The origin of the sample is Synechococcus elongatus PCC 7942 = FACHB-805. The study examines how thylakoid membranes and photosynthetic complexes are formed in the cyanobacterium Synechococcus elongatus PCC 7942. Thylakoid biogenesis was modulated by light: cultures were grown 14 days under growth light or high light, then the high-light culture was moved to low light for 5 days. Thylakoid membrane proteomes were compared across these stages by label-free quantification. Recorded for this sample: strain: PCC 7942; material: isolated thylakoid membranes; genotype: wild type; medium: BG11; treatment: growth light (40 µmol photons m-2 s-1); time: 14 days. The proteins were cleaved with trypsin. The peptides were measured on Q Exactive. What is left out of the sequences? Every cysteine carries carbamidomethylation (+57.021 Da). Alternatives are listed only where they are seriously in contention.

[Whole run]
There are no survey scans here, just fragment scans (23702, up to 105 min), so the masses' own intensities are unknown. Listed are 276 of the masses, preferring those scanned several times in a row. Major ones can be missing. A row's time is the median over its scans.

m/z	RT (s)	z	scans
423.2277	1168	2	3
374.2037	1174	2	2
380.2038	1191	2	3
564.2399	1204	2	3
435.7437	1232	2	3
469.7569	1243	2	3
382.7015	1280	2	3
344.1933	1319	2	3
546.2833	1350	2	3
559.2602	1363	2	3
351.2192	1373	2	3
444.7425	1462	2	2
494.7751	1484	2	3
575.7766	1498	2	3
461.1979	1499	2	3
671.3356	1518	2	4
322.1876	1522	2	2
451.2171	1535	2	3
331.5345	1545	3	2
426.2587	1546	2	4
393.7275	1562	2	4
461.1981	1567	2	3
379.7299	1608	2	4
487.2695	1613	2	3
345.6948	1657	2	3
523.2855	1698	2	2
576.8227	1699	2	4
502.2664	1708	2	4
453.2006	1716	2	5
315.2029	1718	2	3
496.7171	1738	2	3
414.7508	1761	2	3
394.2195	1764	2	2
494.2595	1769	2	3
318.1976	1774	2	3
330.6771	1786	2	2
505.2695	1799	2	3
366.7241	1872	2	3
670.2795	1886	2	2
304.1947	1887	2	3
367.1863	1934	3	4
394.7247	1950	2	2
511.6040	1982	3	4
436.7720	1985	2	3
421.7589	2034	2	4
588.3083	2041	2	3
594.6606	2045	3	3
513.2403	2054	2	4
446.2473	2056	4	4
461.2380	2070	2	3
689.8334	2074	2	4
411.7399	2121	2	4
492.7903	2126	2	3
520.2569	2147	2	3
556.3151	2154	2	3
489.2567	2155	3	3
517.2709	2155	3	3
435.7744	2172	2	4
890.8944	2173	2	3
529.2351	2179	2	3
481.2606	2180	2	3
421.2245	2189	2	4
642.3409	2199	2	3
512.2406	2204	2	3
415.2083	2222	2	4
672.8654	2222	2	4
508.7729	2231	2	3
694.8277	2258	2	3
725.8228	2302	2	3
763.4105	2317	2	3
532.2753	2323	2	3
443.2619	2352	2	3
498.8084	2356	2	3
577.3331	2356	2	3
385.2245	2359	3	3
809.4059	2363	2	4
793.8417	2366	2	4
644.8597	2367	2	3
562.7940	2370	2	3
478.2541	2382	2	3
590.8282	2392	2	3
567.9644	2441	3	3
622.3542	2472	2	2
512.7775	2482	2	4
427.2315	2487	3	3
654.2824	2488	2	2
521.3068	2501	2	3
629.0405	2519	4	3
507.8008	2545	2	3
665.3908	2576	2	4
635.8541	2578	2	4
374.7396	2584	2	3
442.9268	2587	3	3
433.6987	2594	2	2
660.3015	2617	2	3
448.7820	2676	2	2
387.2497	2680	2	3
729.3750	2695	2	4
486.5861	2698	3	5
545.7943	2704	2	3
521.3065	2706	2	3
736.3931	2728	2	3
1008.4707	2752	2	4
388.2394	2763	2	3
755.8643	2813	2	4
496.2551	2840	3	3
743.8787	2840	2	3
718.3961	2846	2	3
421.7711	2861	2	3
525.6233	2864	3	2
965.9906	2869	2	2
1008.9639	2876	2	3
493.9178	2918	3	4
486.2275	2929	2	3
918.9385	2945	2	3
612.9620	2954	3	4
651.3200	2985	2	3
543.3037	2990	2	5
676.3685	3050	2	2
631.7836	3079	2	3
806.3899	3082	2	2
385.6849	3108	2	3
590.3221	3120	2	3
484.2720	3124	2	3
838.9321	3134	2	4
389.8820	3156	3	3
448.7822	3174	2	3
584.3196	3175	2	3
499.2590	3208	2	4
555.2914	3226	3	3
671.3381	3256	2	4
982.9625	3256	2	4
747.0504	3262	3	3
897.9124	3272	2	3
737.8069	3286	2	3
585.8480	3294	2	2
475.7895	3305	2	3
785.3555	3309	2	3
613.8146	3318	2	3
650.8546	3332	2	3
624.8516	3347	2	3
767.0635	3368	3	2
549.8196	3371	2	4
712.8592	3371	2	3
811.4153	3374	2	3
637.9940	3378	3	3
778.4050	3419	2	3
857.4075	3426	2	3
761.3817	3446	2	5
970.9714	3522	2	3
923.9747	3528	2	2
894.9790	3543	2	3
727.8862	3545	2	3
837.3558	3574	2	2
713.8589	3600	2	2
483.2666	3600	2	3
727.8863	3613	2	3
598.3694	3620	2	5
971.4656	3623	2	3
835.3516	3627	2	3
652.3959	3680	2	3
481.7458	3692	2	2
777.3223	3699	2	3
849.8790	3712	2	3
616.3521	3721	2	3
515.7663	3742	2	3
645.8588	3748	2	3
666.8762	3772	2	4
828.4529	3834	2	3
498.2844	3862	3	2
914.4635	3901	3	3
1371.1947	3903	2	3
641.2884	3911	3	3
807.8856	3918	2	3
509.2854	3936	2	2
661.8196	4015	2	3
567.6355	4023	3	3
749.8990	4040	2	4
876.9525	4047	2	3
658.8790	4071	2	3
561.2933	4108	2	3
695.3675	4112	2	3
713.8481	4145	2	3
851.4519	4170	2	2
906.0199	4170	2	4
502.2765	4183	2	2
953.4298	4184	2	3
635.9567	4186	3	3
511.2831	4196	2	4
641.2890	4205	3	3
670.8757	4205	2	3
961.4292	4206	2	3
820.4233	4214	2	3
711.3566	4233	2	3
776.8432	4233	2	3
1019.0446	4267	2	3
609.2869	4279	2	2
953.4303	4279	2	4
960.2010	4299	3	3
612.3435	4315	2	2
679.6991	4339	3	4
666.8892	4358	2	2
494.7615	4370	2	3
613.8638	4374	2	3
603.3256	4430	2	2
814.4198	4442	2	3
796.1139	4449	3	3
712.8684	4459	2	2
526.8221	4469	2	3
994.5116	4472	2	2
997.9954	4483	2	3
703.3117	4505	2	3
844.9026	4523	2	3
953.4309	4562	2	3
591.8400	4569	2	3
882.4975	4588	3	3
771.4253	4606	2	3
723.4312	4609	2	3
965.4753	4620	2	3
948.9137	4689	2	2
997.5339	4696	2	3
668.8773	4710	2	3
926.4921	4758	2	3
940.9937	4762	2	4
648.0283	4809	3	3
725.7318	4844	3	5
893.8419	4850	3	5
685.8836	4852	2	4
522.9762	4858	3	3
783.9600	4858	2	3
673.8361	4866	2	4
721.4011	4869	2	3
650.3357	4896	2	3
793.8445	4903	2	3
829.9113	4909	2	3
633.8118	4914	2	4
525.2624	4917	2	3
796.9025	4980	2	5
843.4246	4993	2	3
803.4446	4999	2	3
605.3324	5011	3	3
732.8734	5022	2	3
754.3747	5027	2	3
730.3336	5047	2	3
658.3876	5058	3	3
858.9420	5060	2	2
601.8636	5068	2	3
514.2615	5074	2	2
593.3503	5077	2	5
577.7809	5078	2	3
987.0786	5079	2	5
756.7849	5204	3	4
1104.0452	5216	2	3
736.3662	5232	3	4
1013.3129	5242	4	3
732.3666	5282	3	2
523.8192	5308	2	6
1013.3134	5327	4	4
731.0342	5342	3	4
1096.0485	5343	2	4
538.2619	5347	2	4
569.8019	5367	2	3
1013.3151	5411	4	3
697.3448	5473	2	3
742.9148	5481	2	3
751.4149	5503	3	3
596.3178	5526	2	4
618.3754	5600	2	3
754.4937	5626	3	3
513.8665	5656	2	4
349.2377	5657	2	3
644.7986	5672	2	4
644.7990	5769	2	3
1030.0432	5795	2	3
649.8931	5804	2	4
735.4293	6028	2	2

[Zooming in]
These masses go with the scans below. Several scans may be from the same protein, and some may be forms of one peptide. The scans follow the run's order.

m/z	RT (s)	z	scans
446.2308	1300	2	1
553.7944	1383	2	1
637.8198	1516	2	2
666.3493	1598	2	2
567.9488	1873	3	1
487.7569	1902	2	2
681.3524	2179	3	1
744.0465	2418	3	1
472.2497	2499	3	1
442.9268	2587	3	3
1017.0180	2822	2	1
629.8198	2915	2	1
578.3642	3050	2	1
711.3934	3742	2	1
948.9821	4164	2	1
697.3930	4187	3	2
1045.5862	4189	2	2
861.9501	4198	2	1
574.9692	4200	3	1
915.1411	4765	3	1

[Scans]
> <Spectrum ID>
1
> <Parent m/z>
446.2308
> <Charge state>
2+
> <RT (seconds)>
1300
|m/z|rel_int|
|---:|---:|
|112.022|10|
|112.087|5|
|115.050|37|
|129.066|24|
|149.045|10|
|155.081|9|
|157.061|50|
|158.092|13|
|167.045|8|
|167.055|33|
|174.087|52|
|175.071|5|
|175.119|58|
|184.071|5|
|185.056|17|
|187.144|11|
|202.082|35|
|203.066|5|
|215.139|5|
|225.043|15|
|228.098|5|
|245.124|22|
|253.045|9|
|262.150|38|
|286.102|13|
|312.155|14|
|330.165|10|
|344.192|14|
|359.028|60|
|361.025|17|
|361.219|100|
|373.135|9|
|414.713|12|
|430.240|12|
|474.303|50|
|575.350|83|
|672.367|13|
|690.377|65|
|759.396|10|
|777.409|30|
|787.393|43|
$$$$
Proposed sequence: NSDTIVSR 99%
From: Phycobiliprotein ApcE (apcE, P28035)
Assignments: 112.087 [immonium R-NH3] | 158.092 [y1-NH3] | 174.087 [a2] | 175.071 [internal SD-CO] | 175.119 [y1] | 184.071 [b2-H2O] | 185.056 [b2-NH3] | 187.144 [internal TI-CO] | 202.082 [b2] | 203.066 [internal SD] | 215.139 [internal TI] | 245.124 [y2-NH3] | 262.150 [y2] | 312.155 [internal DTI-H2O] | 330.165 [internal DTI] | 344.192 [y3-NH3] | 361.219 [y3] | 474.303 [y4] | 575.350 [y5] | 672.367 [y6-H2O] | 690.377 [y6] | 759.396 [y7-H2O] | 777.409 [y7]

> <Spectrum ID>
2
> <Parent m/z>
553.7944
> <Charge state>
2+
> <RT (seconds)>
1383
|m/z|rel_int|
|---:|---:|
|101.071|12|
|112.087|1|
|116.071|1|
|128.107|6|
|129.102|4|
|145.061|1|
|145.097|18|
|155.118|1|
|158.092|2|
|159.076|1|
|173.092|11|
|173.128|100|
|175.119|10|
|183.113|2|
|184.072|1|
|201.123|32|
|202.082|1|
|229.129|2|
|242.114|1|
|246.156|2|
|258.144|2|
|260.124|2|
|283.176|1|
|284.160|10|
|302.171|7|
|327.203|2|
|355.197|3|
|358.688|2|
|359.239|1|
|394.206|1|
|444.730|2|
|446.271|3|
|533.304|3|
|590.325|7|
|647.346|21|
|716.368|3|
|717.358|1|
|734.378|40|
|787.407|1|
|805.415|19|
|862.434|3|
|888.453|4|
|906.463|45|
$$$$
Proposed sequence: TVTASGGSSLAR 99%
From: Phycobiliprotein ApcE (apcE, P28035)
Assignments: 112.087 [immonium R-NH3] | 145.061 [internal SG] | 145.097 [internal TA-CO] | 158.092 [y1-NH3] | 159.076 [internal AS] | 173.092 [internal TA] | 173.128 [a2] | 175.119 [y1] | 183.113 [b2-H2O] | 184.072 [internal SGG-H2O] | 201.123 [b2] | 202.082 [internal SGG] | 229.129 [y2-NH3] | 242.114 [internal TAS-H2O] | 246.156 [y2] | 260.124 [internal TAS] | 284.160 [b3-H2O] | 302.171 [b3] | 355.197 [b4-H2O] | 358.688 [y8-H2O(2+)] | 359.239 [y3] | 394.206 [y9-H2O(2+)] | 444.730 [y10-H2O(2+)] | 446.271 [y4] | 533.304 [y5] | 590.325 [y6] | 647.346 [y7] | 716.368 [y8-H2O] | 717.358 [y8-NH3] | 734.378 [y8] | 787.407 [y9-H2O] | 805.415 [y9] | 888.453 [y10-H2O] | 906.463 [y10]

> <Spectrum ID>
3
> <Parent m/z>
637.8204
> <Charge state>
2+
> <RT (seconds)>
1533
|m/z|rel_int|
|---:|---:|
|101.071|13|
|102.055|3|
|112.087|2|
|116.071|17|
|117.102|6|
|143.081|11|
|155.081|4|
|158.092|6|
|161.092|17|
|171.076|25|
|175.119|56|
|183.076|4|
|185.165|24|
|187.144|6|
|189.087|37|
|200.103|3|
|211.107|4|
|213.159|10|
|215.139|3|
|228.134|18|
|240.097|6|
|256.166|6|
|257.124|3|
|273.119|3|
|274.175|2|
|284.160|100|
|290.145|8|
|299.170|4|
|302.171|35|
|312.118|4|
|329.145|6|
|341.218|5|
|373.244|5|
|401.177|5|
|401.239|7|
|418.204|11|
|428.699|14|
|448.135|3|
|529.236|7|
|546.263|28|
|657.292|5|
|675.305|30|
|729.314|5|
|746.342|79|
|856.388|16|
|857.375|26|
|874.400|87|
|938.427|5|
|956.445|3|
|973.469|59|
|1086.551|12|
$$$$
Proposed sequence: STIVQAEQQDR 99%
From: Phycobiliprotein ApcE (apcE, P28035)
Assignments: 101.071 [immonium Q] | 102.055 [immonium E] | 112.087 [immonium R-NH3] | 158.092 [y1-NH3] | 161.092 [a2] | 171.076 [b2-H2O] | 175.119 [y1] | 185.165 [internal IV-CO] | 187.144 [internal TI-CO] | 189.087 [b2] | 200.103 [internal QA] | 213.159 [internal IV] | 215.139 [internal TI] | 228.134 [internal VQ] | 257.124 [internal QQ] | 273.119 [y2-NH3] | 274.175 [a3] | 284.160 [b3-H2O] | 290.145 [y2] | 299.170 [internal VQA] | 302.171 [b3] | 329.145 [internal QAE] | 341.218 [internal IVQ] | 373.244 [a4] | 401.177 [y3-NH3] | 401.239 [b4] | 418.204 [y3] | 428.699 [y7-H2O(2+)] | 529.236 [y4-NH3] | 546.263 [y4] | 657.292 [y5-H2O] | 675.305 [y5] | 729.314 [y6-NH3] | 746.342 [y6] | 856.388 [y7-H2O] | 857.375 [y7-NH3] | 874.400 [y7] | 956.445 [y8-NH3] | 973.469 [y8] | 1086.551 [y9]

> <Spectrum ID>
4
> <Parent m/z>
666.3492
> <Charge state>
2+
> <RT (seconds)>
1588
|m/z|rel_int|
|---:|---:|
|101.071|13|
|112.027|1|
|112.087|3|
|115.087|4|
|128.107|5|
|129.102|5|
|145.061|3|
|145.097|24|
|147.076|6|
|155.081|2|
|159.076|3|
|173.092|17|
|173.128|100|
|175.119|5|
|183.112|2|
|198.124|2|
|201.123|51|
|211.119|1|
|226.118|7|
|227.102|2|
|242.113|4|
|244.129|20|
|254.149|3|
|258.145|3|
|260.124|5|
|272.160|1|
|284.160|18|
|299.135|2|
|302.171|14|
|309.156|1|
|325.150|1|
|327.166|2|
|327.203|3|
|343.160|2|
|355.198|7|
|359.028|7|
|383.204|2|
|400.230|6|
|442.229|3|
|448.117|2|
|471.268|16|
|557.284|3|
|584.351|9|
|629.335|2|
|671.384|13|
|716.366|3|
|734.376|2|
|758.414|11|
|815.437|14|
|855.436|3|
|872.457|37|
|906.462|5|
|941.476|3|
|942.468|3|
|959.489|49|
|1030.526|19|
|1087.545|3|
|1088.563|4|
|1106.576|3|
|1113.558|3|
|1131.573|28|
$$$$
Against scan 2, the neutral mass is about 225.11 Da heavier. The peaks in common include scan 2's b2 and b3. Moved by the same mass: scan 2's y1 to 400.230 (y3 here), y2 to 471.268 (y4 here), y3 to 584.351 (y5 here), y4 to 671.384 (y6 here), y5 to 758.414 (y7 here).
Proposed sequence: TVTASGGSSLARPQ 99%
From: Phycobiliprotein ApcE (apcE, P28035)
Assignments: 101.071 [immonium Q] | 112.087 [immonium R-NH3] | 145.061 [internal SG] | 145.097 [internal TA-CO] | 147.076 [y1] | 155.081 [internal TA-H2O] | 159.076 [internal AS] | 173.092 [internal TA] | 173.128 [a2] | 183.112 [b2-H2O] | 201.123 [b2] | 226.118 [y2-H2O] | 227.102 [y2-NH3] | 242.113 [internal TAS-H2O] | 244.129 [y2] | 254.149 [internal VTA-H2O] | 260.124 [internal TAS] | 272.160 [internal VTA] | 284.160 [b3-H2O] | 302.171 [b3] | 355.198 [b4-H2O] | 383.204 [y3-NH3] | 400.230 [y3] | 442.229 [b5-H2O] | 471.268 [y4] | 557.284 [y12-H2O(2+)] | 584.351 [y5] | 671.384 [y6] | 758.414 [y7] | 815.437 [y8] | 855.436 [y9-NH3] | 872.457 [y9] | 941.476 [y10-H2O] | 942.468 [y10-NH3] | 959.489 [y10] | 1030.526 [y11] | 1088.563 [b12] | 1113.558 [y12-H2O] | 1131.573 [y12]

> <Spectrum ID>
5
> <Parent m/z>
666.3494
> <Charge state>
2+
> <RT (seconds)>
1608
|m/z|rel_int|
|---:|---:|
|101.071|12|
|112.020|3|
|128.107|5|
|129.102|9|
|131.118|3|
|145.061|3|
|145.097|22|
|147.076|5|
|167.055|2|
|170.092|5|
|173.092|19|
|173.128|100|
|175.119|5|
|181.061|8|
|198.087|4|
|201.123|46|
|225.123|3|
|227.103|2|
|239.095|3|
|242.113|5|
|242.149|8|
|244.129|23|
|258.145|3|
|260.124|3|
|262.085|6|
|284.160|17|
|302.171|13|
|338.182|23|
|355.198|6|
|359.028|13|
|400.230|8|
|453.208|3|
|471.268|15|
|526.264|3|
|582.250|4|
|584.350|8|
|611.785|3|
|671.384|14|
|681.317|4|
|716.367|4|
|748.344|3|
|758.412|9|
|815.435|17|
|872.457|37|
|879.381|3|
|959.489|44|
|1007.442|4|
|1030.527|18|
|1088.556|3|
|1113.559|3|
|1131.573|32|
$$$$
Same precursor as scan 4 and at about the same time. Shared peaks include that scan's y5, y6, y7, y8, y9, y10, y11 and y12.
Proposed sequence: TVTASGGSSLARPQ 99%
From: Phycobiliprotein ApcE (apcE, P28035)
Assignments: 101.071 [immonium Q] | 145.061 [internal SG] | 145.097 [internal TA-CO] | 147.076 [y1] | 173.092 [internal TA] | 173.128 [a2] | 201.123 [b2] | 227.103 [y2-NH3] | 242.113 [internal TAS-H2O] | 244.129 [y2] | 260.124 [internal TAS] | 284.160 [b3-H2O] | 302.171 [b3] | 355.198 [b4-H2O] | 400.230 [y3] | 471.268 [y4] | 584.350 [y5] | 671.384 [y6] | 748.344 [b9] | 758.412 [y7] | 815.435 [y8] | 872.457 [y9] | 959.489 [y10] | 1030.527 [y11] | 1113.559 [y12-H2O] | 1131.573 [y12]

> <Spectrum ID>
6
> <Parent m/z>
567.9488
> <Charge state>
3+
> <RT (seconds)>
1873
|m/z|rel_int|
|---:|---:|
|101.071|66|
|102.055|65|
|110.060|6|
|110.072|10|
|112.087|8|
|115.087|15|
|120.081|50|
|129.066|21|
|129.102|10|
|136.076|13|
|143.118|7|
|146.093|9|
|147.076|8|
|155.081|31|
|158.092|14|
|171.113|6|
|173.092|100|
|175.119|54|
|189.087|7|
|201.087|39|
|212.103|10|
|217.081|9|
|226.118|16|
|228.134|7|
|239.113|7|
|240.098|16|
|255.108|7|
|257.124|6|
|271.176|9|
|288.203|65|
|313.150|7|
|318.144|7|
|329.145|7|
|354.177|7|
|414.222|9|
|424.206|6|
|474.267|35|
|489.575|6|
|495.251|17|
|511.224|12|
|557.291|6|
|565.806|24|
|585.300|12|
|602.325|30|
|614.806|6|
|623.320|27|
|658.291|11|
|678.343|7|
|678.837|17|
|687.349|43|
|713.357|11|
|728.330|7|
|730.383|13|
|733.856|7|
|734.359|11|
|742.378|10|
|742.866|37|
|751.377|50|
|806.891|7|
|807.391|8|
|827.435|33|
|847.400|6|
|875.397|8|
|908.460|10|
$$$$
Proposed sequence: AEQQDRFPQQGELR 99%
From: Phycobiliprotein ApcE (apcE, P28035)
Assignments: 101.071 [immonium Q] | 102.055 [immonium E] | 112.087 [immonium R-NH3] | 120.081 [immonium F] | 158.092 [y1-NH3] | 173.092 [a2] | 175.119 [y1] | 201.087 [b2] | 226.118 [internal PQ] | 257.124 [internal QQ] | 271.176 [y2-NH3] | 288.203 [y2] | 329.145 [b3] | 354.177 [internal PQQ] | 414.222 [y7(2+)] | 474.267 [y4] | 557.291 [y9-NH3(2+)] | 565.806 [y9(2+)] | 585.300 [y5-NH3] | 602.325 [y5] | 614.806 [y10-NH3(2+)] | 623.320 [y10(2+)] | 678.343 [y11-H2O(2+)] | 678.837 [y11-NH3(2+)] | 687.349 [y11(2+)] | 713.357 [y6-NH3] | 728.330 [b6] | 730.383 [y6] | 742.378 [y12-H2O(2+)] | 742.866 [y12-NH3(2+)] | 751.377 [y12(2+)] | 806.891 [y13-H2O(2+)] | 807.391 [y13-NH3(2+)] | 827.435 [y7] | 847.400 [a7] | 875.397 [b7]

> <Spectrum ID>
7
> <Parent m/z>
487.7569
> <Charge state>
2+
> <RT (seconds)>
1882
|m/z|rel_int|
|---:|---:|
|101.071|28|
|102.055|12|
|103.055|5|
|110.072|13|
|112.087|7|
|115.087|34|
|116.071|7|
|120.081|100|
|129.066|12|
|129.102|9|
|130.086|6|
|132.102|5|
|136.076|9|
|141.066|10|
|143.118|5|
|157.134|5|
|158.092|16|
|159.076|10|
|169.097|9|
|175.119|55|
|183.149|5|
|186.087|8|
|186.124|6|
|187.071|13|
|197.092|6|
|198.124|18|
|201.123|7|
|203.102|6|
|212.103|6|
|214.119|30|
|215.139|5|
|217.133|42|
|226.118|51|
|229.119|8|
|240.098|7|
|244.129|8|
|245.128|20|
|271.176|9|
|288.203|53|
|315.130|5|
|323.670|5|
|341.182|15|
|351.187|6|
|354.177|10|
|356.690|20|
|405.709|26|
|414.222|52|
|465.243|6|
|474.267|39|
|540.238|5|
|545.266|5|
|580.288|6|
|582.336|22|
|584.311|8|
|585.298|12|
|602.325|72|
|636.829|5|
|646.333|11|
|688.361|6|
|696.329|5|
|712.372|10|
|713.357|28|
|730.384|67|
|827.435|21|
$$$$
Compared with scan 6, this peptide measures about 727.33 Da lighter. Shared peaks include that scan's y1, y2, y4, y5, y6, y7 and y7(2+).
Proposed sequence: FPQQGELR 99%
From: Phycobiliprotein ApcE (apcE, P28035)
Assignments: 101.071 [immonium Q] | 102.055 [immonium E] | 112.087 [immonium R-NH3] | 120.081 [immonium F] | 158.092 [y1-NH3] | 159.076 [internal GE-CO] | 175.119 [y1] | 186.087 [internal QG] | 187.071 [internal GE] | 198.124 [internal PQ-CO] | 217.133 [a2] | 226.118 [internal PQ] | 245.128 [b2] | 271.176 [y2-NH3] | 288.203 [y2] | 315.130 [internal QGE] | 354.177 [internal PQQ] | 356.690 [y6-H2O(2+)] | 405.709 [y7-NH3(2+)] | 414.222 [y7(2+)] | 474.267 [y4] | 540.238 [internal PQQGE] | 584.311 [y5-H2O] | 585.298 [y5-NH3] | 602.325 [y5] | 712.372 [y6-H2O] | 713.357 [y6-NH3] | 730.384 [y6] | 827.435 [y7]

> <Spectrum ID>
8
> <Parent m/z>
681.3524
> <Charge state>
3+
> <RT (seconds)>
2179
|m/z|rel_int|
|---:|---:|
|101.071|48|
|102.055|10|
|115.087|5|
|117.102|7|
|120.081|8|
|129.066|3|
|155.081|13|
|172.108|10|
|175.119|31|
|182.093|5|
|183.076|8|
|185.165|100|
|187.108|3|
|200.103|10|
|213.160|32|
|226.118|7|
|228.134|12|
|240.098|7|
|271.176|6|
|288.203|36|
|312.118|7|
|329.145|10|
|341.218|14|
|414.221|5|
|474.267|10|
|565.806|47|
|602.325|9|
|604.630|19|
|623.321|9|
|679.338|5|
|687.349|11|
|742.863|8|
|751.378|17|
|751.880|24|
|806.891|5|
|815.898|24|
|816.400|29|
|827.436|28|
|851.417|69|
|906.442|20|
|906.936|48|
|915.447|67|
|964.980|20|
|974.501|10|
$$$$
Relative to scan 6, the neutral mass is about 340.21 Da heavier. The peaks in common include scan 6's y4, y5, y7, y7(2+), y9(2+), y10(2+), y11(2+) and y12(2+).
Proposed sequence: IVQAEQQDRFPQQGELR 99%
From: Phycobiliprotein ApcE (apcE, P28035)
Assignments: 101.071 [immonium Q] | 102.055 [immonium E] | 120.081 [immonium F] | 172.108 [internal QA-CO] | 175.119 [y1] | 185.165 [a2] | 200.103 [internal QA] | 213.160 [b2] | 226.118 [internal PQ] | 228.134 [internal VQ] | 271.176 [y2-NH3] | 288.203 [y2] | 329.145 [internal QAE] | 341.218 [b3] | 414.221 [y7(2+)] | 474.267 [y4] | 565.806 [y9(2+)] | 602.325 [y5] | 623.321 [y10(2+)] | 687.349 [y11(2+)] | 742.863 [y12-NH3(2+)] | 751.378 [y12(2+)] | 751.880 [y12(2+) M+1] | 806.891 [y13-H2O(2+)] | 815.898 [y13(2+)] | 816.400 [y13(2+) M+1] | 827.436 [y7] | 851.417 [y14(2+)] | 906.442 [y15-H2O(2+)] | 906.936 [y15-NH3(2+)] | 915.447 [y15(2+)] | 964.980 [y16(2+)] | 974.501 [y8]

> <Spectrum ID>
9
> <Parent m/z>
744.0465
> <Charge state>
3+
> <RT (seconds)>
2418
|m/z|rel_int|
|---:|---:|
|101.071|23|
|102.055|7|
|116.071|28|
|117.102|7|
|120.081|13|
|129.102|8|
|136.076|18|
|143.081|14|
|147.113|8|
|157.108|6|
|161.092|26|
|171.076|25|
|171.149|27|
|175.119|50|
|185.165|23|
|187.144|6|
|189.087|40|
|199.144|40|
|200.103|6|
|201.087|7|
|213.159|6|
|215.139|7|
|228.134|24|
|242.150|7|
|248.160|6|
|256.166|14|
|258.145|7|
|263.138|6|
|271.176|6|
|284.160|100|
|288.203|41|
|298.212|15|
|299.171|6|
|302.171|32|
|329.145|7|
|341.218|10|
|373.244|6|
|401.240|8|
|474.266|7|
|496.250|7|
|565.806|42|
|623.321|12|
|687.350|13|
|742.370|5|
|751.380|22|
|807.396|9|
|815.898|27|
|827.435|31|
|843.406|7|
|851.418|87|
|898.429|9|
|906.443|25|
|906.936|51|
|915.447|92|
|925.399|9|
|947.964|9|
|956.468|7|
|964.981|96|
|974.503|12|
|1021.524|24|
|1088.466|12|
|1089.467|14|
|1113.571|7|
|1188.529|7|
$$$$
Against scan 8, the neutral mass is about 188.08 Da heavier. The peaks in common include that scan's y9(2+), y10(2+), y11(2+), y12(2+), y13(2+), y14(2+), y15(2+) and y16(2+). Shifted by that mass: that scan's b2 to 401.240 (b4 here).
Proposed sequence: STIVQAEQQDRFPQQGELR 99%
From: Phycobiliprotein ApcE (apcE, P28035)
Assignments: 101.071 [immonium Q] | 102.055 [immonium E] | 120.081 [immonium F] | 157.108 [y1-H2O] | 161.092 [a2] | 171.076 [b2-H2O] | 175.119 [y1] | 185.165 [internal IV-CO] | 187.144 [internal TI-CO] | 189.087 [b2] | 200.103 [internal QA] | 201.087 [internal AE] | 213.159 [internal IV] | 215.139 [internal TI] | 228.134 [internal VQ] | 271.176 [y2-NH3] | 284.160 [b3-H2O] | 288.203 [y2] | 299.171 [internal VQA] | 302.171 [b3] | 329.145 [internal QAE] | 341.218 [internal IVQ] | 373.244 [a4] | 401.240 [b4] | 474.266 [y4] | 565.806 [y9(2+)] | 623.321 [y10(2+)] | 687.350 [y11(2+)] | 751.380 [y12(2+)] | 815.898 [y13(2+)] | 827.435 [y7] | 851.418 [y14(2+)] | 906.443 [y15-H2O(2+)] | 906.936 [y15-NH3(2+)] | 915.447 [y15(2+)] | 956.468 [y16-NH3(2+)] | 964.981 [y16(2+)] | 974.503 [y8] | 1021.524 [y17(2+)] | 1113.571 [y9-NH3]

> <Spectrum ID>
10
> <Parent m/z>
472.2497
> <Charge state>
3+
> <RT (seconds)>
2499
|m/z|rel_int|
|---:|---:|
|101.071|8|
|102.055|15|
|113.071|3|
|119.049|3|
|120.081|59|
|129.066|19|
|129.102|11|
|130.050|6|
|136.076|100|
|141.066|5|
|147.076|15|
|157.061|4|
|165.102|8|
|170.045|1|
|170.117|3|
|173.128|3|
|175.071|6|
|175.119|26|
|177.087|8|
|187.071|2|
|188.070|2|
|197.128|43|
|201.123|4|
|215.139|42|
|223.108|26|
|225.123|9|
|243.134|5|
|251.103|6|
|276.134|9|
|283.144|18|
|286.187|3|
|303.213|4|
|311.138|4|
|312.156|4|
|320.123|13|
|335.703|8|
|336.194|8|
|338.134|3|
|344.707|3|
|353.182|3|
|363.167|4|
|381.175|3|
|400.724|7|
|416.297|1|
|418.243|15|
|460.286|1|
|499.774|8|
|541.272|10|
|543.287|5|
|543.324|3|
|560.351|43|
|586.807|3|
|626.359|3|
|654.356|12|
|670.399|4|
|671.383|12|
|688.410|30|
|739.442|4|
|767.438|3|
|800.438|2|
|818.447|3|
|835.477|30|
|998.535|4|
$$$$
Proposed sequence: ELSSYFQSGLKR 99%
From: Phycobiliprotein ApcE (apcE, P28035)
Assignments: 101.071 [immonium Q] | 102.055 [a1] | 120.081 [immonium F] | 136.076 [immonium Y] | 147.076 [internal SS-CO] | 157.061 [internal SS-H2O] | 173.128 [internal LS-CO] | 175.071 [internal SS] | 175.119 [y1] | 201.123 [internal LS] | 215.139 [a2] | 223.108 [internal SY-CO] | 225.123 [b2-H2O] | 243.134 [b2] | 251.103 [internal SY] | 276.134 [internal FQ] | 283.144 [internal YF-CO] | 286.187 [y2-NH3] | 303.213 [y2] | 311.138 [internal YF] | 312.156 [b3-H2O] | 320.123 [internal SSY-H2O] | 335.703 [y6-H2O(2+)] | 336.194 [y6-NH3(2+)] | 338.134 [internal SSY] | 344.707 [y6(2+)] | 363.167 [internal FQS] | 416.297 [y3] | 418.243 [y7(2+)] | 499.774 [y8(2+)] | 543.287 [y9(2+)] | 543.324 [y5-NH3] | 560.351 [y5] | 586.807 [y10(2+)] | 670.399 [y6-H2O] | 671.383 [y6-NH3] | 688.410 [y6] | 818.447 [y7-NH3] | 835.477 [y7] | 998.535 [y8]

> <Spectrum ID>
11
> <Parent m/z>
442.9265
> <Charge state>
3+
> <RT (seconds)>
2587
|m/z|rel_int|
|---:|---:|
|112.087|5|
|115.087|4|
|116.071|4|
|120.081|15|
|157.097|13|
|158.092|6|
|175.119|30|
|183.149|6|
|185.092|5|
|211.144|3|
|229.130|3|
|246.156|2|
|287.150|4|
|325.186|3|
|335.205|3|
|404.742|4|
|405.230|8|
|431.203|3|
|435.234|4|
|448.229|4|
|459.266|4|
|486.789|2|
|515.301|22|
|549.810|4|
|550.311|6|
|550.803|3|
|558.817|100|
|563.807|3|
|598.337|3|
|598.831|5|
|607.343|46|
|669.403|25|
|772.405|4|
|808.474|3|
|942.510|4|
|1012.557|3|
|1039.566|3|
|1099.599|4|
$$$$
Proposed sequence: IPSGFRPINVAR 99%
From: Phycobiliprotein ApcE (apcE, P28035)
Assignments: 112.087 [immonium R-NH3] | 120.081 [immonium F] | 157.097 [internal PS-CO] | 158.092 [y1-NH3] | 175.119 [y1] | 183.149 [a2] | 185.092 [internal PS] | 211.144 [b2] | 229.130 [y2-NH3] | 246.156 [y2] | 325.186 [internal PIN] | 335.205 [y6(2+)] | 404.742 [y7-NH3(2+)] | 405.230 [y11(3+)] | 448.229 [internal SGFR] | 459.266 [y4] | 486.789 [y8(2+)] | 515.301 [y9(2+)] | 549.810 [y10-H2O(2+)] | 550.311 [y10-H2O(2+) M+1] | 558.817 [y10(2+)] | 598.337 [y11-H2O(2+)] | 598.831 [y11-NH3(2+)] | 607.343 [y11(2+)] | 669.403 [y6] | 808.474 [y7-NH3] | 1099.599 [y10-NH3]

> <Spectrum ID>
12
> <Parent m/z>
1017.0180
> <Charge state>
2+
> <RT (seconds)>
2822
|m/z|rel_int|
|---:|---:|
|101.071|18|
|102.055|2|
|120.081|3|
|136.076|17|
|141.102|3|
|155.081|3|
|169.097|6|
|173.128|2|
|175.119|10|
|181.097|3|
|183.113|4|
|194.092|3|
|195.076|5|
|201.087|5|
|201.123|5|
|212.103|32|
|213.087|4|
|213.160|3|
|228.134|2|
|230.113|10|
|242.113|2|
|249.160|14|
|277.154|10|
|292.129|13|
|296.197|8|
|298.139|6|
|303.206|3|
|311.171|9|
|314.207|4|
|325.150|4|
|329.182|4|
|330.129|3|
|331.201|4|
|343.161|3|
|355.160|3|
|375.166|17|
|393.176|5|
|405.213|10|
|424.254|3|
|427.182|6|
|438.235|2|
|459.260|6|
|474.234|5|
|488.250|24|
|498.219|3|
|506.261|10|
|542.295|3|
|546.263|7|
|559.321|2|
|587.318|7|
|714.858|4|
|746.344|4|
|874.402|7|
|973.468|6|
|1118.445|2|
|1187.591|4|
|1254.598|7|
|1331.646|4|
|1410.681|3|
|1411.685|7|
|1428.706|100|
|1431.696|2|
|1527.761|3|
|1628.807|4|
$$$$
Relative to scan 3, the neutral mass is about 758.40 Da heavier. Shared peaks include scan 3's y1, y4, y6, y7 and y8.
Proposed sequence: LYQTVPGSTIVQAEQQDR 99%
From: Phycobiliprotein ApcE (apcE, P28035)
Assignments: 101.071 [immonium Q] | 102.055 [immonium E] | 136.076 [immonium Y] | 155.081 [internal PG] | 173.128 [internal TV-CO] | 175.119 [y1] | 183.113 [internal TV-H2O] | 201.087 [internal AE] | 201.123 [internal TV] | 212.103 [internal QT-H2O] | 213.160 [internal IV] | 228.134 [internal VQ] | 230.113 [internal QT] | 242.113 [internal PGS] | 249.160 [a2] | 277.154 [b2] | 292.129 [internal YQ] | 296.197 [internal TIV-H2O] | 311.171 [internal QTV-H2O] | 314.207 [internal TIV] | 329.182 [internal QTV] | 343.161 [internal PGST] | 375.166 [internal YQT-H2O] | 393.176 [internal YQT] | 405.213 [b3] | 488.250 [b4-H2O] | 506.261 [b4] | 546.263 [y4] | 587.318 [b5-H2O] | 714.858 [y13(2+)] | 746.344 [y6] | 874.402 [y7] | 973.468 [y8] | 1187.591 [y10] | 1331.646 [y12] | 1410.681 [y13-H2O] | 1411.685 [y13-NH3] | 1428.706 [y13] | 1527.761 [y14] | 1628.807 [y15]

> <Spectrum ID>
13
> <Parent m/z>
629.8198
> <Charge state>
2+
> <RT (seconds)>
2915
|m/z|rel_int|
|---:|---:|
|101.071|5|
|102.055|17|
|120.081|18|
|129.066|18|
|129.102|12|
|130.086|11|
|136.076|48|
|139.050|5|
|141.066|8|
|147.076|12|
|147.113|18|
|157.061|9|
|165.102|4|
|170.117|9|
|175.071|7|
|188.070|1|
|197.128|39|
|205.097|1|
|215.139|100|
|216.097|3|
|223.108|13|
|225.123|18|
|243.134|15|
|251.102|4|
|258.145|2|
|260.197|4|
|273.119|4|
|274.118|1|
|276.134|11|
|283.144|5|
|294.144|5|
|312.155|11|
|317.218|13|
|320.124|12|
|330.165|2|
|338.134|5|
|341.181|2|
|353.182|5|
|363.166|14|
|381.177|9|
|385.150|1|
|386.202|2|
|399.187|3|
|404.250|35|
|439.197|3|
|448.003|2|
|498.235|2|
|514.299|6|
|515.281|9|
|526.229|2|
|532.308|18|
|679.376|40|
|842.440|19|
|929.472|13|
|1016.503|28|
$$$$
Relative to scan 10, this peptide measures about 156.10 Da lighter. Shared peaks include scan 10's b2. Shifted by that mass: that scan's y2 to 147.113 (y1 here), y3 to 260.197 (y2 here), y5 to 404.250 (y4 here), y6 to 532.308 (y5 here), y7 to 679.376 (y6 here).
Proposed sequence: ELSSYFQSGLK 99%
From: Phycobiliprotein ApcE (apcE, P28035)
Assignments: 101.071 [immonium Q] | 102.055 [a1] | 120.081 [immonium F] | 129.102 [y1-H2O] | 130.086 [y1-NH3] | 136.076 [immonium Y] | 147.076 [internal SS-CO] | 147.113 [y1] | 157.061 [internal SS-H2O] | 175.071 [internal SS] | 215.139 [a2] | 216.097 [internal QS] | 223.108 [internal SY-CO] | 225.123 [b2-H2O] | 243.134 [b2] | 251.102 [internal SY] | 258.145 [y5-NH3(2+)] | 260.197 [y2] | 273.119 [internal QSG] | 276.134 [internal FQ] | 312.155 [b3-H2O] | 317.218 [y3] | 320.124 [internal SSY-H2O] | 330.165 [b3] | 338.134 [internal SSY] | 363.166 [internal FQS] | 386.202 [internal QSGL] | 399.187 [b4-H2O] | 404.250 [y4] | 439.197 [internal YFQ] | 514.299 [y5-H2O] | 515.281 [y5-NH3] | 526.229 [internal SYFQ] | 532.308 [y5] | 679.376 [y6] | 842.440 [y7] | 929.472 [y8] | 1016.503 [y9]

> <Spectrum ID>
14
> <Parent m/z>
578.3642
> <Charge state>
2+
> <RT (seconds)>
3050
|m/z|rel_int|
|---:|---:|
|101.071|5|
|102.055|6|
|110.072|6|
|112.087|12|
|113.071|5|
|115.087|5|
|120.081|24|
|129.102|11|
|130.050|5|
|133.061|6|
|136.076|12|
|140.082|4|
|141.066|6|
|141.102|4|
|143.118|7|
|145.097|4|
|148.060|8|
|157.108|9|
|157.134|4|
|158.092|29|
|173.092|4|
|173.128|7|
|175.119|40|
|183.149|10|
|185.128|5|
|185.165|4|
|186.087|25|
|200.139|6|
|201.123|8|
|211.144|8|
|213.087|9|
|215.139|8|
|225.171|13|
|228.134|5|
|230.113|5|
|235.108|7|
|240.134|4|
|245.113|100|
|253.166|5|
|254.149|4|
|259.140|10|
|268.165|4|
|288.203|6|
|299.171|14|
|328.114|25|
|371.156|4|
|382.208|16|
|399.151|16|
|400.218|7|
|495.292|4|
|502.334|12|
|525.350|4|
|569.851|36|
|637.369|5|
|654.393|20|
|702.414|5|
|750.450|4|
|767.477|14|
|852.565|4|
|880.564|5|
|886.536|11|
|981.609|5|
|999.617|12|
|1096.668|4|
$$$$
Proposed sequence: RLAIAEIITR 99%
From: Phycobiliprotein ApcE (apcE, P28035)
Assignments: 102.055 [immonium E] | 112.087 [immonium R-NH3] | 157.108 [y1-H2O] | 158.092 [y1-NH3] | 175.119 [y1] | 253.166 [b2-NH3] | 259.140 [y2-NH3] | 502.334 [y4] | 525.350 [b5] | 569.851 [precursor-NH3(2+)] | 637.369 [b6-NH3] | 654.393 [b6] | 702.414 [y6] | 750.450 [b7-NH3] | 767.477 [b7] | 852.565 [a8] | 880.564 [b8] | 886.536 [y8] | 981.609 [b9] | 999.617 [y9]

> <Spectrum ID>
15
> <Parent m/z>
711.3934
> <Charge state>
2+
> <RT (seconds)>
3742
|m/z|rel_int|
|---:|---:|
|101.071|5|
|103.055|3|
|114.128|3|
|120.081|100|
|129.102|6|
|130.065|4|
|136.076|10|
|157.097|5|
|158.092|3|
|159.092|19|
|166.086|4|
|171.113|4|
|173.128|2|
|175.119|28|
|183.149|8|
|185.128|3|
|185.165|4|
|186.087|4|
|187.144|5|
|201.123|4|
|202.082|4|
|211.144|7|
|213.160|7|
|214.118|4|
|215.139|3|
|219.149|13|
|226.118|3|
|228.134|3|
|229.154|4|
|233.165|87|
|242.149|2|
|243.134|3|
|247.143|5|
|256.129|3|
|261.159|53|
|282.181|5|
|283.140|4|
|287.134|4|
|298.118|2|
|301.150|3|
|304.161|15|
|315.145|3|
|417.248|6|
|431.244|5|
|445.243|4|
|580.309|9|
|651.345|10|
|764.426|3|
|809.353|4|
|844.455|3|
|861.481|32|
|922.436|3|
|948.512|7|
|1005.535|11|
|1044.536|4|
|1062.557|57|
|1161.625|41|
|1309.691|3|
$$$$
Proposed sequence: IFVGGSPLAYIER 99%
From: Phycobiliprotein ApcE (apcE, P28035)
Assignments: 120.081 [immonium F] | 129.102 [internal VG-CO] | 136.076 [immonium Y] | 157.097 [internal VG] | 158.092 [y1-NH3] | 175.119 [y1] | 183.149 [internal PL-CO] | 185.128 [internal LA] | 202.082 [internal GGS] | 211.144 [internal PL] | 214.118 [internal VGG] | 215.139 [internal IE-CO] | 219.149 [internal FV-CO] | 233.165 [a2] | 243.134 [internal IE] | 247.143 [internal FV] | 261.159 [b2] | 282.181 [internal PLA] | 287.134 [y2-NH3] | 301.150 [internal VGGS] | 304.161 [y2] | 417.248 [b4] | 431.244 [y7(2+)] | 445.243 [internal PLAY] | 580.309 [y4] | 651.345 [y5] | 764.426 [y6] | 844.455 [y7-NH3] | 861.481 [y7] | 948.512 [y8] | 1005.535 [b10] | 1044.536 [y10-H2O] | 1062.557 [y10] | 1161.625 [y11]

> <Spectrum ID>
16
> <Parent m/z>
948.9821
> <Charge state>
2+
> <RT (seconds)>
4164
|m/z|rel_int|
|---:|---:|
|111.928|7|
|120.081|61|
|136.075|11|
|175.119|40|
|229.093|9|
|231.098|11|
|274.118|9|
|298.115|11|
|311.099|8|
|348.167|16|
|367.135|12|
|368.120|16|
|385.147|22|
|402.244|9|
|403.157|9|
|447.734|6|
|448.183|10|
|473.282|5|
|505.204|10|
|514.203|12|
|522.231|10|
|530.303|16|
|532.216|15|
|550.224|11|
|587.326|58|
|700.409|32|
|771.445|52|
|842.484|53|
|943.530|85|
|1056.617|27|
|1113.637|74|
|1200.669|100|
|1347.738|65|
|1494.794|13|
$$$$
Proposed sequence: SSGGGGFFSGLTAALGGAGAVR 99%
From: Phycobiliprotein ApcE (apcE, P28035)
Assignments: 120.081 [immonium F] | 175.119 [y1] | 229.093 [internal GGGG] | 385.147 [b6-H2O] | 402.244 [y4] | 403.157 [b6] | 473.282 [y5] | 522.231 [a7] | 530.303 [y6] | 532.216 [b7-H2O] | 550.224 [b7] | 587.326 [y7] | 700.409 [y8] | 771.445 [y9] | 842.484 [y10] | 943.530 [y11] | 1056.617 [y12] | 1113.637 [y13] | 1200.669 [y14] | 1347.738 [y15] | 1494.794 [y16]

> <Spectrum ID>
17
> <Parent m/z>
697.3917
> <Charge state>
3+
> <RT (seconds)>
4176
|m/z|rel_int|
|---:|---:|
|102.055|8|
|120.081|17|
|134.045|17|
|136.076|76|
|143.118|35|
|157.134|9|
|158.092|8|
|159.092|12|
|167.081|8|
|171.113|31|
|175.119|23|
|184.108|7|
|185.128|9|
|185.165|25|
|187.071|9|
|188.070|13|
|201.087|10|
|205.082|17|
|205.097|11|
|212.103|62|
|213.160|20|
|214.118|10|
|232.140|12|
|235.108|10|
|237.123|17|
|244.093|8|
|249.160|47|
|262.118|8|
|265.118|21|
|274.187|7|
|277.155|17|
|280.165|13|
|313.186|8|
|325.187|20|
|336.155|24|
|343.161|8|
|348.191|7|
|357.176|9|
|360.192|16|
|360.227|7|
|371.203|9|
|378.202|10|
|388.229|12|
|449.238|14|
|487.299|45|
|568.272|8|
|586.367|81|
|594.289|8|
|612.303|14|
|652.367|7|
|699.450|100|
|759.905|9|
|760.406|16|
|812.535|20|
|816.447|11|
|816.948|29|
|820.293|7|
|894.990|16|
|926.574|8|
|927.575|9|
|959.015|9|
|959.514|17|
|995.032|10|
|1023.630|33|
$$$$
Proposed sequence: YITYAIVAGDPNILVVNVR 99%
From: Phycobiliprotein ApcE (apcE, P28035)
Assignments: 136.076 [immonium Y] | 143.118 [internal VA-CO] | 157.134 [internal AI-CO] | 158.092 [y1-NH3] | 171.113 [internal VA] | 175.119 [y1] | 184.108 [internal PN-CO] | 185.128 [internal AI] | 185.165 [internal IV-CO] | 212.103 [internal PN] | 213.160 [internal IV] | 214.118 [internal VN] | 235.108 [internal YA] | 237.123 [internal TY-CO] | 244.093 [internal AGD] | 249.160 [a2] | 265.118 [internal TY] | 274.187 [y2] | 277.155 [b2] | 313.186 [internal VVN] | 325.187 [internal PNI] | 336.155 [internal TYA] | 343.161 [internal VAGD] | 348.191 [internal YAI] | 360.192 [b3-H2O] | 371.203 [y3-NH3] | 378.202 [b3] | 388.229 [y3] | 449.238 [internal ITYA] | 487.299 [y4] | 586.367 [y5] | 594.289 [b5-H2O] | 612.303 [b5] | 699.450 [y6] | 812.535 [y7] | 926.574 [y8] | 927.575 [y8 M+1] | 1023.630 [y9]

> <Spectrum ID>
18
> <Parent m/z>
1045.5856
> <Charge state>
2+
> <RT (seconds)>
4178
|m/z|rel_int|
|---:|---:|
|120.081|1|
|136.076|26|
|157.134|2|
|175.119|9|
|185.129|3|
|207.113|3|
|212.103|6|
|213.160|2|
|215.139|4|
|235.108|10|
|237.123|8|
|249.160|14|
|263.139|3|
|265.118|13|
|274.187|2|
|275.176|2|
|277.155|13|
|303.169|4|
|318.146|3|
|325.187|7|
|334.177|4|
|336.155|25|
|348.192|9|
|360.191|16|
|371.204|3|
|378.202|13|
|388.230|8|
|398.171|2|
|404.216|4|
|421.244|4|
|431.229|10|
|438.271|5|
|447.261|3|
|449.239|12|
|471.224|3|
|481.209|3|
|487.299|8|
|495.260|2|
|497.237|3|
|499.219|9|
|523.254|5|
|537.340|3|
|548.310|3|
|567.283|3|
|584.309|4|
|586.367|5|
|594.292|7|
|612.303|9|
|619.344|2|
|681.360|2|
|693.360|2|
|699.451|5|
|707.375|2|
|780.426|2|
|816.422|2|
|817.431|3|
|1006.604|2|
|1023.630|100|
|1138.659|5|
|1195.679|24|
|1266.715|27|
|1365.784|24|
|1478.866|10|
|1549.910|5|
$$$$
Same neutral mass as scan 17, in a different charge state and at about the same time. Shared peaks include that scan's b5, y1, y2, y3, y4, y5, y6 and y9.
Proposed sequence: YITYAIVAGDPNILVVNVR 99%
From: Phycobiliprotein ApcE (apcE, P28035)
Assignments: 136.076 [immonium Y] | 157.134 [internal AI-CO] | 175.119 [y1] | 185.129 [internal AI] | 207.113 [internal YA-CO] | 212.103 [internal PN] | 213.160 [internal IV] | 215.139 [internal IT] | 235.108 [internal YA] | 237.123 [internal TY-CO] | 249.160 [a2] | 265.118 [internal TY] | 274.187 [y2] | 277.155 [b2] | 318.146 [internal TYA-H2O] | 325.187 [internal PNI] | 336.155 [internal TYA] | 348.192 [internal YAI] | 360.191 [b3-H2O] | 371.204 [y3-NH3] | 378.202 [b3] | 388.230 [y3] | 438.271 [internal PNIL] | 447.261 [internal YAIV] | 449.239 [internal ITYA] | 487.299 [y4] | 523.254 [b4-H2O] | 537.340 [internal PNILV] | 584.309 [a5] | 586.367 [y5] | 594.292 [b5-H2O] | 612.303 [b5] | 699.451 [y6] | 707.375 [b6-H2O] | 1006.604 [y9-NH3] | 1023.630 [y9] | 1138.659 [y10] | 1195.679 [y11] | 1266.715 [y12] | 1365.784 [y13] | 1478.866 [y14] | 1549.910 [y15]

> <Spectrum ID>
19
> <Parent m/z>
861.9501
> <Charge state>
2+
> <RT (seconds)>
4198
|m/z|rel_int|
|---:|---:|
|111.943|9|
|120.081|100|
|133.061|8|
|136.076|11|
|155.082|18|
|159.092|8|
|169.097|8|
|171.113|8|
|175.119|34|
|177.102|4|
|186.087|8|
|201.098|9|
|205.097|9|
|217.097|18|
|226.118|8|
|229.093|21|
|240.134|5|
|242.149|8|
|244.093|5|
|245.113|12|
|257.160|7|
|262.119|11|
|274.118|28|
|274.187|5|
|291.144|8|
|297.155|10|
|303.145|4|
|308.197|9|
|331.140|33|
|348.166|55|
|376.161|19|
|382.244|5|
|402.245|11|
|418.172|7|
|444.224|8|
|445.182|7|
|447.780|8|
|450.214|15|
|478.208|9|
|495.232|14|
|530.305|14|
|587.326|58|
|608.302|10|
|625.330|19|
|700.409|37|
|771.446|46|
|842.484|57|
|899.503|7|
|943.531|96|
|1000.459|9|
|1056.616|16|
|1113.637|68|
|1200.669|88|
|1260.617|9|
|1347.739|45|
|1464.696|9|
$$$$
Compared with scan 16, this peptide measures about 174.06 Da lighter. Shared peaks include that scan's y8, y9, y10, y11, y12, y13, y14 and y15. Shifted by that mass: that scan's b6 to 229.093 (b4 here), b7 to 376.161 (b5 here).
Proposed sequence: GGGGFFSGLTAALGGAGAVR 99%
From: Phycobiliprotein ApcE (apcE, P28035)
Assignments: 120.081 [immonium F] | 171.113 [internal GL] | 175.119 [y1] | 177.102 [internal GF-CO] | 186.087 [internal GGA] | 201.098 [a4] | 205.097 [internal GF] | 229.093 [b4] | 242.149 [internal ALG] | 257.160 [y2-NH3] | 262.119 [internal GGF] | 274.187 [y2] | 348.166 [a5] | 376.161 [b5] | 402.245 [y4] | 530.305 [y6] | 587.326 [y7] | 700.409 [y8] | 771.446 [y9] | 842.484 [y10] | 943.531 [y11] | 1056.616 [y12] | 1113.637 [y13] | 1200.669 [y14] | 1347.739 [y15]

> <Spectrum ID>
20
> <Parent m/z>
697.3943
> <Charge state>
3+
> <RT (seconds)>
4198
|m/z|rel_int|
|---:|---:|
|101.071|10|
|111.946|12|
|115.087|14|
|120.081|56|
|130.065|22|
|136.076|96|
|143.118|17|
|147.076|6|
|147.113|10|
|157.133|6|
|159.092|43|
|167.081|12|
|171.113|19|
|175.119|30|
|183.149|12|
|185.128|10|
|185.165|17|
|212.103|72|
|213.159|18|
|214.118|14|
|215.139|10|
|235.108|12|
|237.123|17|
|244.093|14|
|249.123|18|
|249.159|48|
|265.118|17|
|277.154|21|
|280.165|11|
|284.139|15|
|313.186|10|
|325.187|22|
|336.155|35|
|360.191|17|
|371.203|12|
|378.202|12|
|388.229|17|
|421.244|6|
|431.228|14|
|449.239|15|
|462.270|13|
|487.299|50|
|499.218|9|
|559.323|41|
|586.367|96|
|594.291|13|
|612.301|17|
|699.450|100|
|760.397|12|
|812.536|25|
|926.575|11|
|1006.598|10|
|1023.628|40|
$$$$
Same neutral mass as scan 18, at another charge and at about the same time. Shared peaks include that scan's b3, b5, y1, y3, y4, y5, y6 and y9.
Proposed sequence: YITYAIVAGDPNILVVNVR 98%
From: Phycobiliprotein ApcE (apcE, P28035)
Assignments: 136.076 [immonium Y] | 143.118 [internal VA-CO] | 157.133 [internal AI-CO] | 171.113 [internal VA] | 175.119 [y1] | 185.128 [internal AI] | 185.165 [internal IV-CO] | 212.103 [internal PN] | 213.159 [internal IV] | 214.118 [internal VN] | 215.139 [internal IT] | 235.108 [internal YA] | 237.123 [internal TY-CO] | 244.093 [internal AGD] | 249.159 [a2] | 265.118 [internal TY] | 277.154 [b2] | 313.186 [internal VVN] | 325.187 [internal PNI] | 336.155 [internal TYA] | 360.191 [b3-H2O] | 371.203 [y3-NH3] | 378.202 [b3] | 388.229 [y3] | 449.239 [internal ITYA] | 487.299 [y4] | 586.367 [y5] | 594.291 [b5-H2O] | 612.301 [b5] | 699.450 [y6] | 812.536 [y7] | 926.575 [y8] | 1006.598 [y9-NH3] | 1023.628 [y9]

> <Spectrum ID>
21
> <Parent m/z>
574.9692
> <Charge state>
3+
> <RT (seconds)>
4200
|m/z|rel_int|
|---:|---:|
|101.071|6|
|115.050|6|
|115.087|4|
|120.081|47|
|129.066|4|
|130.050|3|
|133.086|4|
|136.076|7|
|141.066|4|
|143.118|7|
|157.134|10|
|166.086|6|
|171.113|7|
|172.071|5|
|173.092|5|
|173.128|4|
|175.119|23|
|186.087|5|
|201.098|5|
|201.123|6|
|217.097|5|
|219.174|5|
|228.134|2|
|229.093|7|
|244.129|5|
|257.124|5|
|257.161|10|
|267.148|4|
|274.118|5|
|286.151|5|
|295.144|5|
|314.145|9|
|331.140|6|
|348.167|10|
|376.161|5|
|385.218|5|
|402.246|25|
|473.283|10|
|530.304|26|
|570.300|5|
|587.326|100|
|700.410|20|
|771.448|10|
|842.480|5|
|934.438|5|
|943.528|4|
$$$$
The same neutral mass as scan 19, at another charge and at about the same time. The peaks in common include scan 19's y1, y4, y6, y7, y8, y9, y10 and y11.
Proposed sequence: GGGGFFSGLTAALGGAGAVR 99%
From: Phycobiliprotein ApcE (apcE, P28035)
Assignments: 101.071 [internal GA-CO] | 115.050 [b2] | 120.081 [immonium F] | 129.066 [internal GA] | 143.118 [internal GL-CO] | 171.113 [internal GL] | 172.071 [b3] | 173.092 [internal TA] | 175.119 [y1] | 186.087 [internal GGA] | 201.098 [a4] | 228.134 [internal LGG] | 229.093 [b4] | 244.129 [internal TAA] | 257.124 [internal GAGA] | 257.161 [y2-NH3] | 267.148 [internal FF-CO] | 295.144 [internal FF] | 348.167 [a5] | 376.161 [b5] | 385.218 [y4-NH3] | 402.246 [y4] | 473.283 [y5] | 530.304 [y6] | 570.300 [y7-NH3] | 587.326 [y7] | 700.410 [y8] | 771.448 [y9] | 842.480 [y10] | 934.438 [b11-H2O] | 943.528 [y11]

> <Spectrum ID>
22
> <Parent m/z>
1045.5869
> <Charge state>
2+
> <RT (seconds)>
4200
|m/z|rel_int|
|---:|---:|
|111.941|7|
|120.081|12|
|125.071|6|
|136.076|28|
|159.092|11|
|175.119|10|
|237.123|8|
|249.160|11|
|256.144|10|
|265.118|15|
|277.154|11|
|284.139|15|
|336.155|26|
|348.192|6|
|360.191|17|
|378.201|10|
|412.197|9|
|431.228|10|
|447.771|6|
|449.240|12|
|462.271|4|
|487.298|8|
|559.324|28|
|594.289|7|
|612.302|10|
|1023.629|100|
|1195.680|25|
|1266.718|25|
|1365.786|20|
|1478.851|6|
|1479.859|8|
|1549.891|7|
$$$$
Same neutral mass as scan 20, at another charge and at about the same time. Recurring here: scan 20's b2, b3, b5, y1, y4 and y9.
Proposed sequence: YITYAIVAGDPNILVVNVR 99%
From: Phycobiliprotein ApcE (apcE, P28035)
Assignments: 136.076 [immonium Y] | 175.119 [y1] | 237.123 [internal TY-CO] | 249.160 [a2] | 265.118 [internal TY] | 277.154 [b2] | 336.155 [internal TYA] | 348.192 [internal YAI] | 360.191 [b3-H2O] | 378.201 [b3] | 449.240 [internal ITYA] | 487.298 [y4] | 594.289 [b5-H2O] | 612.302 [b5] | 1023.629 [y9] | 1195.680 [y11] | 1266.718 [y12] | 1365.786 [y13] | 1549.891 [y15]

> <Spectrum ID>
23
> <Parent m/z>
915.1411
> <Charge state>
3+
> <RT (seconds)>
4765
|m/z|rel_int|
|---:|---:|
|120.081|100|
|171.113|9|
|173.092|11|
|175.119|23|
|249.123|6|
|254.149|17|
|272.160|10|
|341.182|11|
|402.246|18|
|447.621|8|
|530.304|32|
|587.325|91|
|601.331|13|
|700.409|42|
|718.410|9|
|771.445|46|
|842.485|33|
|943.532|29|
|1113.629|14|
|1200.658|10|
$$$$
Relative to scan 16, this peptide measures about 846.45 Da heavier. The peaks in common include scan 16's y6, y7, y8, y9, y10, y11, y13 and y14.
Proposed sequence: LGTVTFVESSGGGGFFSGLTAALGGAGAVR 90%
From: Phycobiliprotein ApcE (apcE, P28035)
Assignments: 120.081 [immonium F] | 171.113 [b2] | 173.092 [internal TA] | 175.119 [y1] | 249.123 [internal TF] | 254.149 [b3-H2O] | 272.160 [b3] | 402.246 [y4] | 530.304 [y6] | 587.325 [y7] | 601.331 [b6-H2O] | 700.409 [y8] | 718.410 [b7] | 771.445 [y9] | 842.485 [y10] | 943.532 [y11] | 1113.629 [y13] | 1200.658 [y14]

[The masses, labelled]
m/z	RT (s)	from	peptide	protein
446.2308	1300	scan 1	NSDTIVSR	apcE
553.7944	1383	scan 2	TVTASGGSSLAR	apcE
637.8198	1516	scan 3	STIVQAEQQDR	apcE
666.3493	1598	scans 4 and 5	TVTASGGSSLARPQ	apcE
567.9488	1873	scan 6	AEQQDRFPQQGELR	apcE
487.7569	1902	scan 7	FPQQGELR	apcE
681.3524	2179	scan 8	IVQAEQQDRFPQQGELR	apcE
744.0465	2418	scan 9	STIVQAEQQDRFPQQGELR	apcE
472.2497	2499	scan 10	ELSSYFQSGLKR	apcE
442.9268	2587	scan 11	IPSGFRPINVAR	apcE
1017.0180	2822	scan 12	LYQTVPGSTIVQAEQQDR	apcE
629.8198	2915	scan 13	ELSSYFQSGLK	apcE
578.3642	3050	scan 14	RLAIAEIITR	apcE
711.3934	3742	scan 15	IFVGGSPLAYIER	apcE
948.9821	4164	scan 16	SSGGGGFFSGLTAALGGAGAVR	apcE
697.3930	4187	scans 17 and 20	YITYAIVAGDPNILVVNVR	apcE
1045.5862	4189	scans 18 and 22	YITYAIVAGDPNILVVNVR	apcE
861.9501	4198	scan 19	GGGGFFSGLTAALGGAGAVR	apcE
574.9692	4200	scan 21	GGGGFFSGLTAALGGAGAVR	apcE
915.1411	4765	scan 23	LGTVTFVESSGGGGFFSGLTAALGGAGAVR	apcE

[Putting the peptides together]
- Scans 1, 2, 3, 4, 5, 6, 7, 8, 9, 10, 11, 12, 13, 14, 15, 16, 17, 18, 19, 20, 21, 22 and 23: 18 peptides of Phycobiliprotein ApcE (apcE, P28035). These scans cover residues 2-70, 75-87, 108-149 and 168-186 of its 705 residues.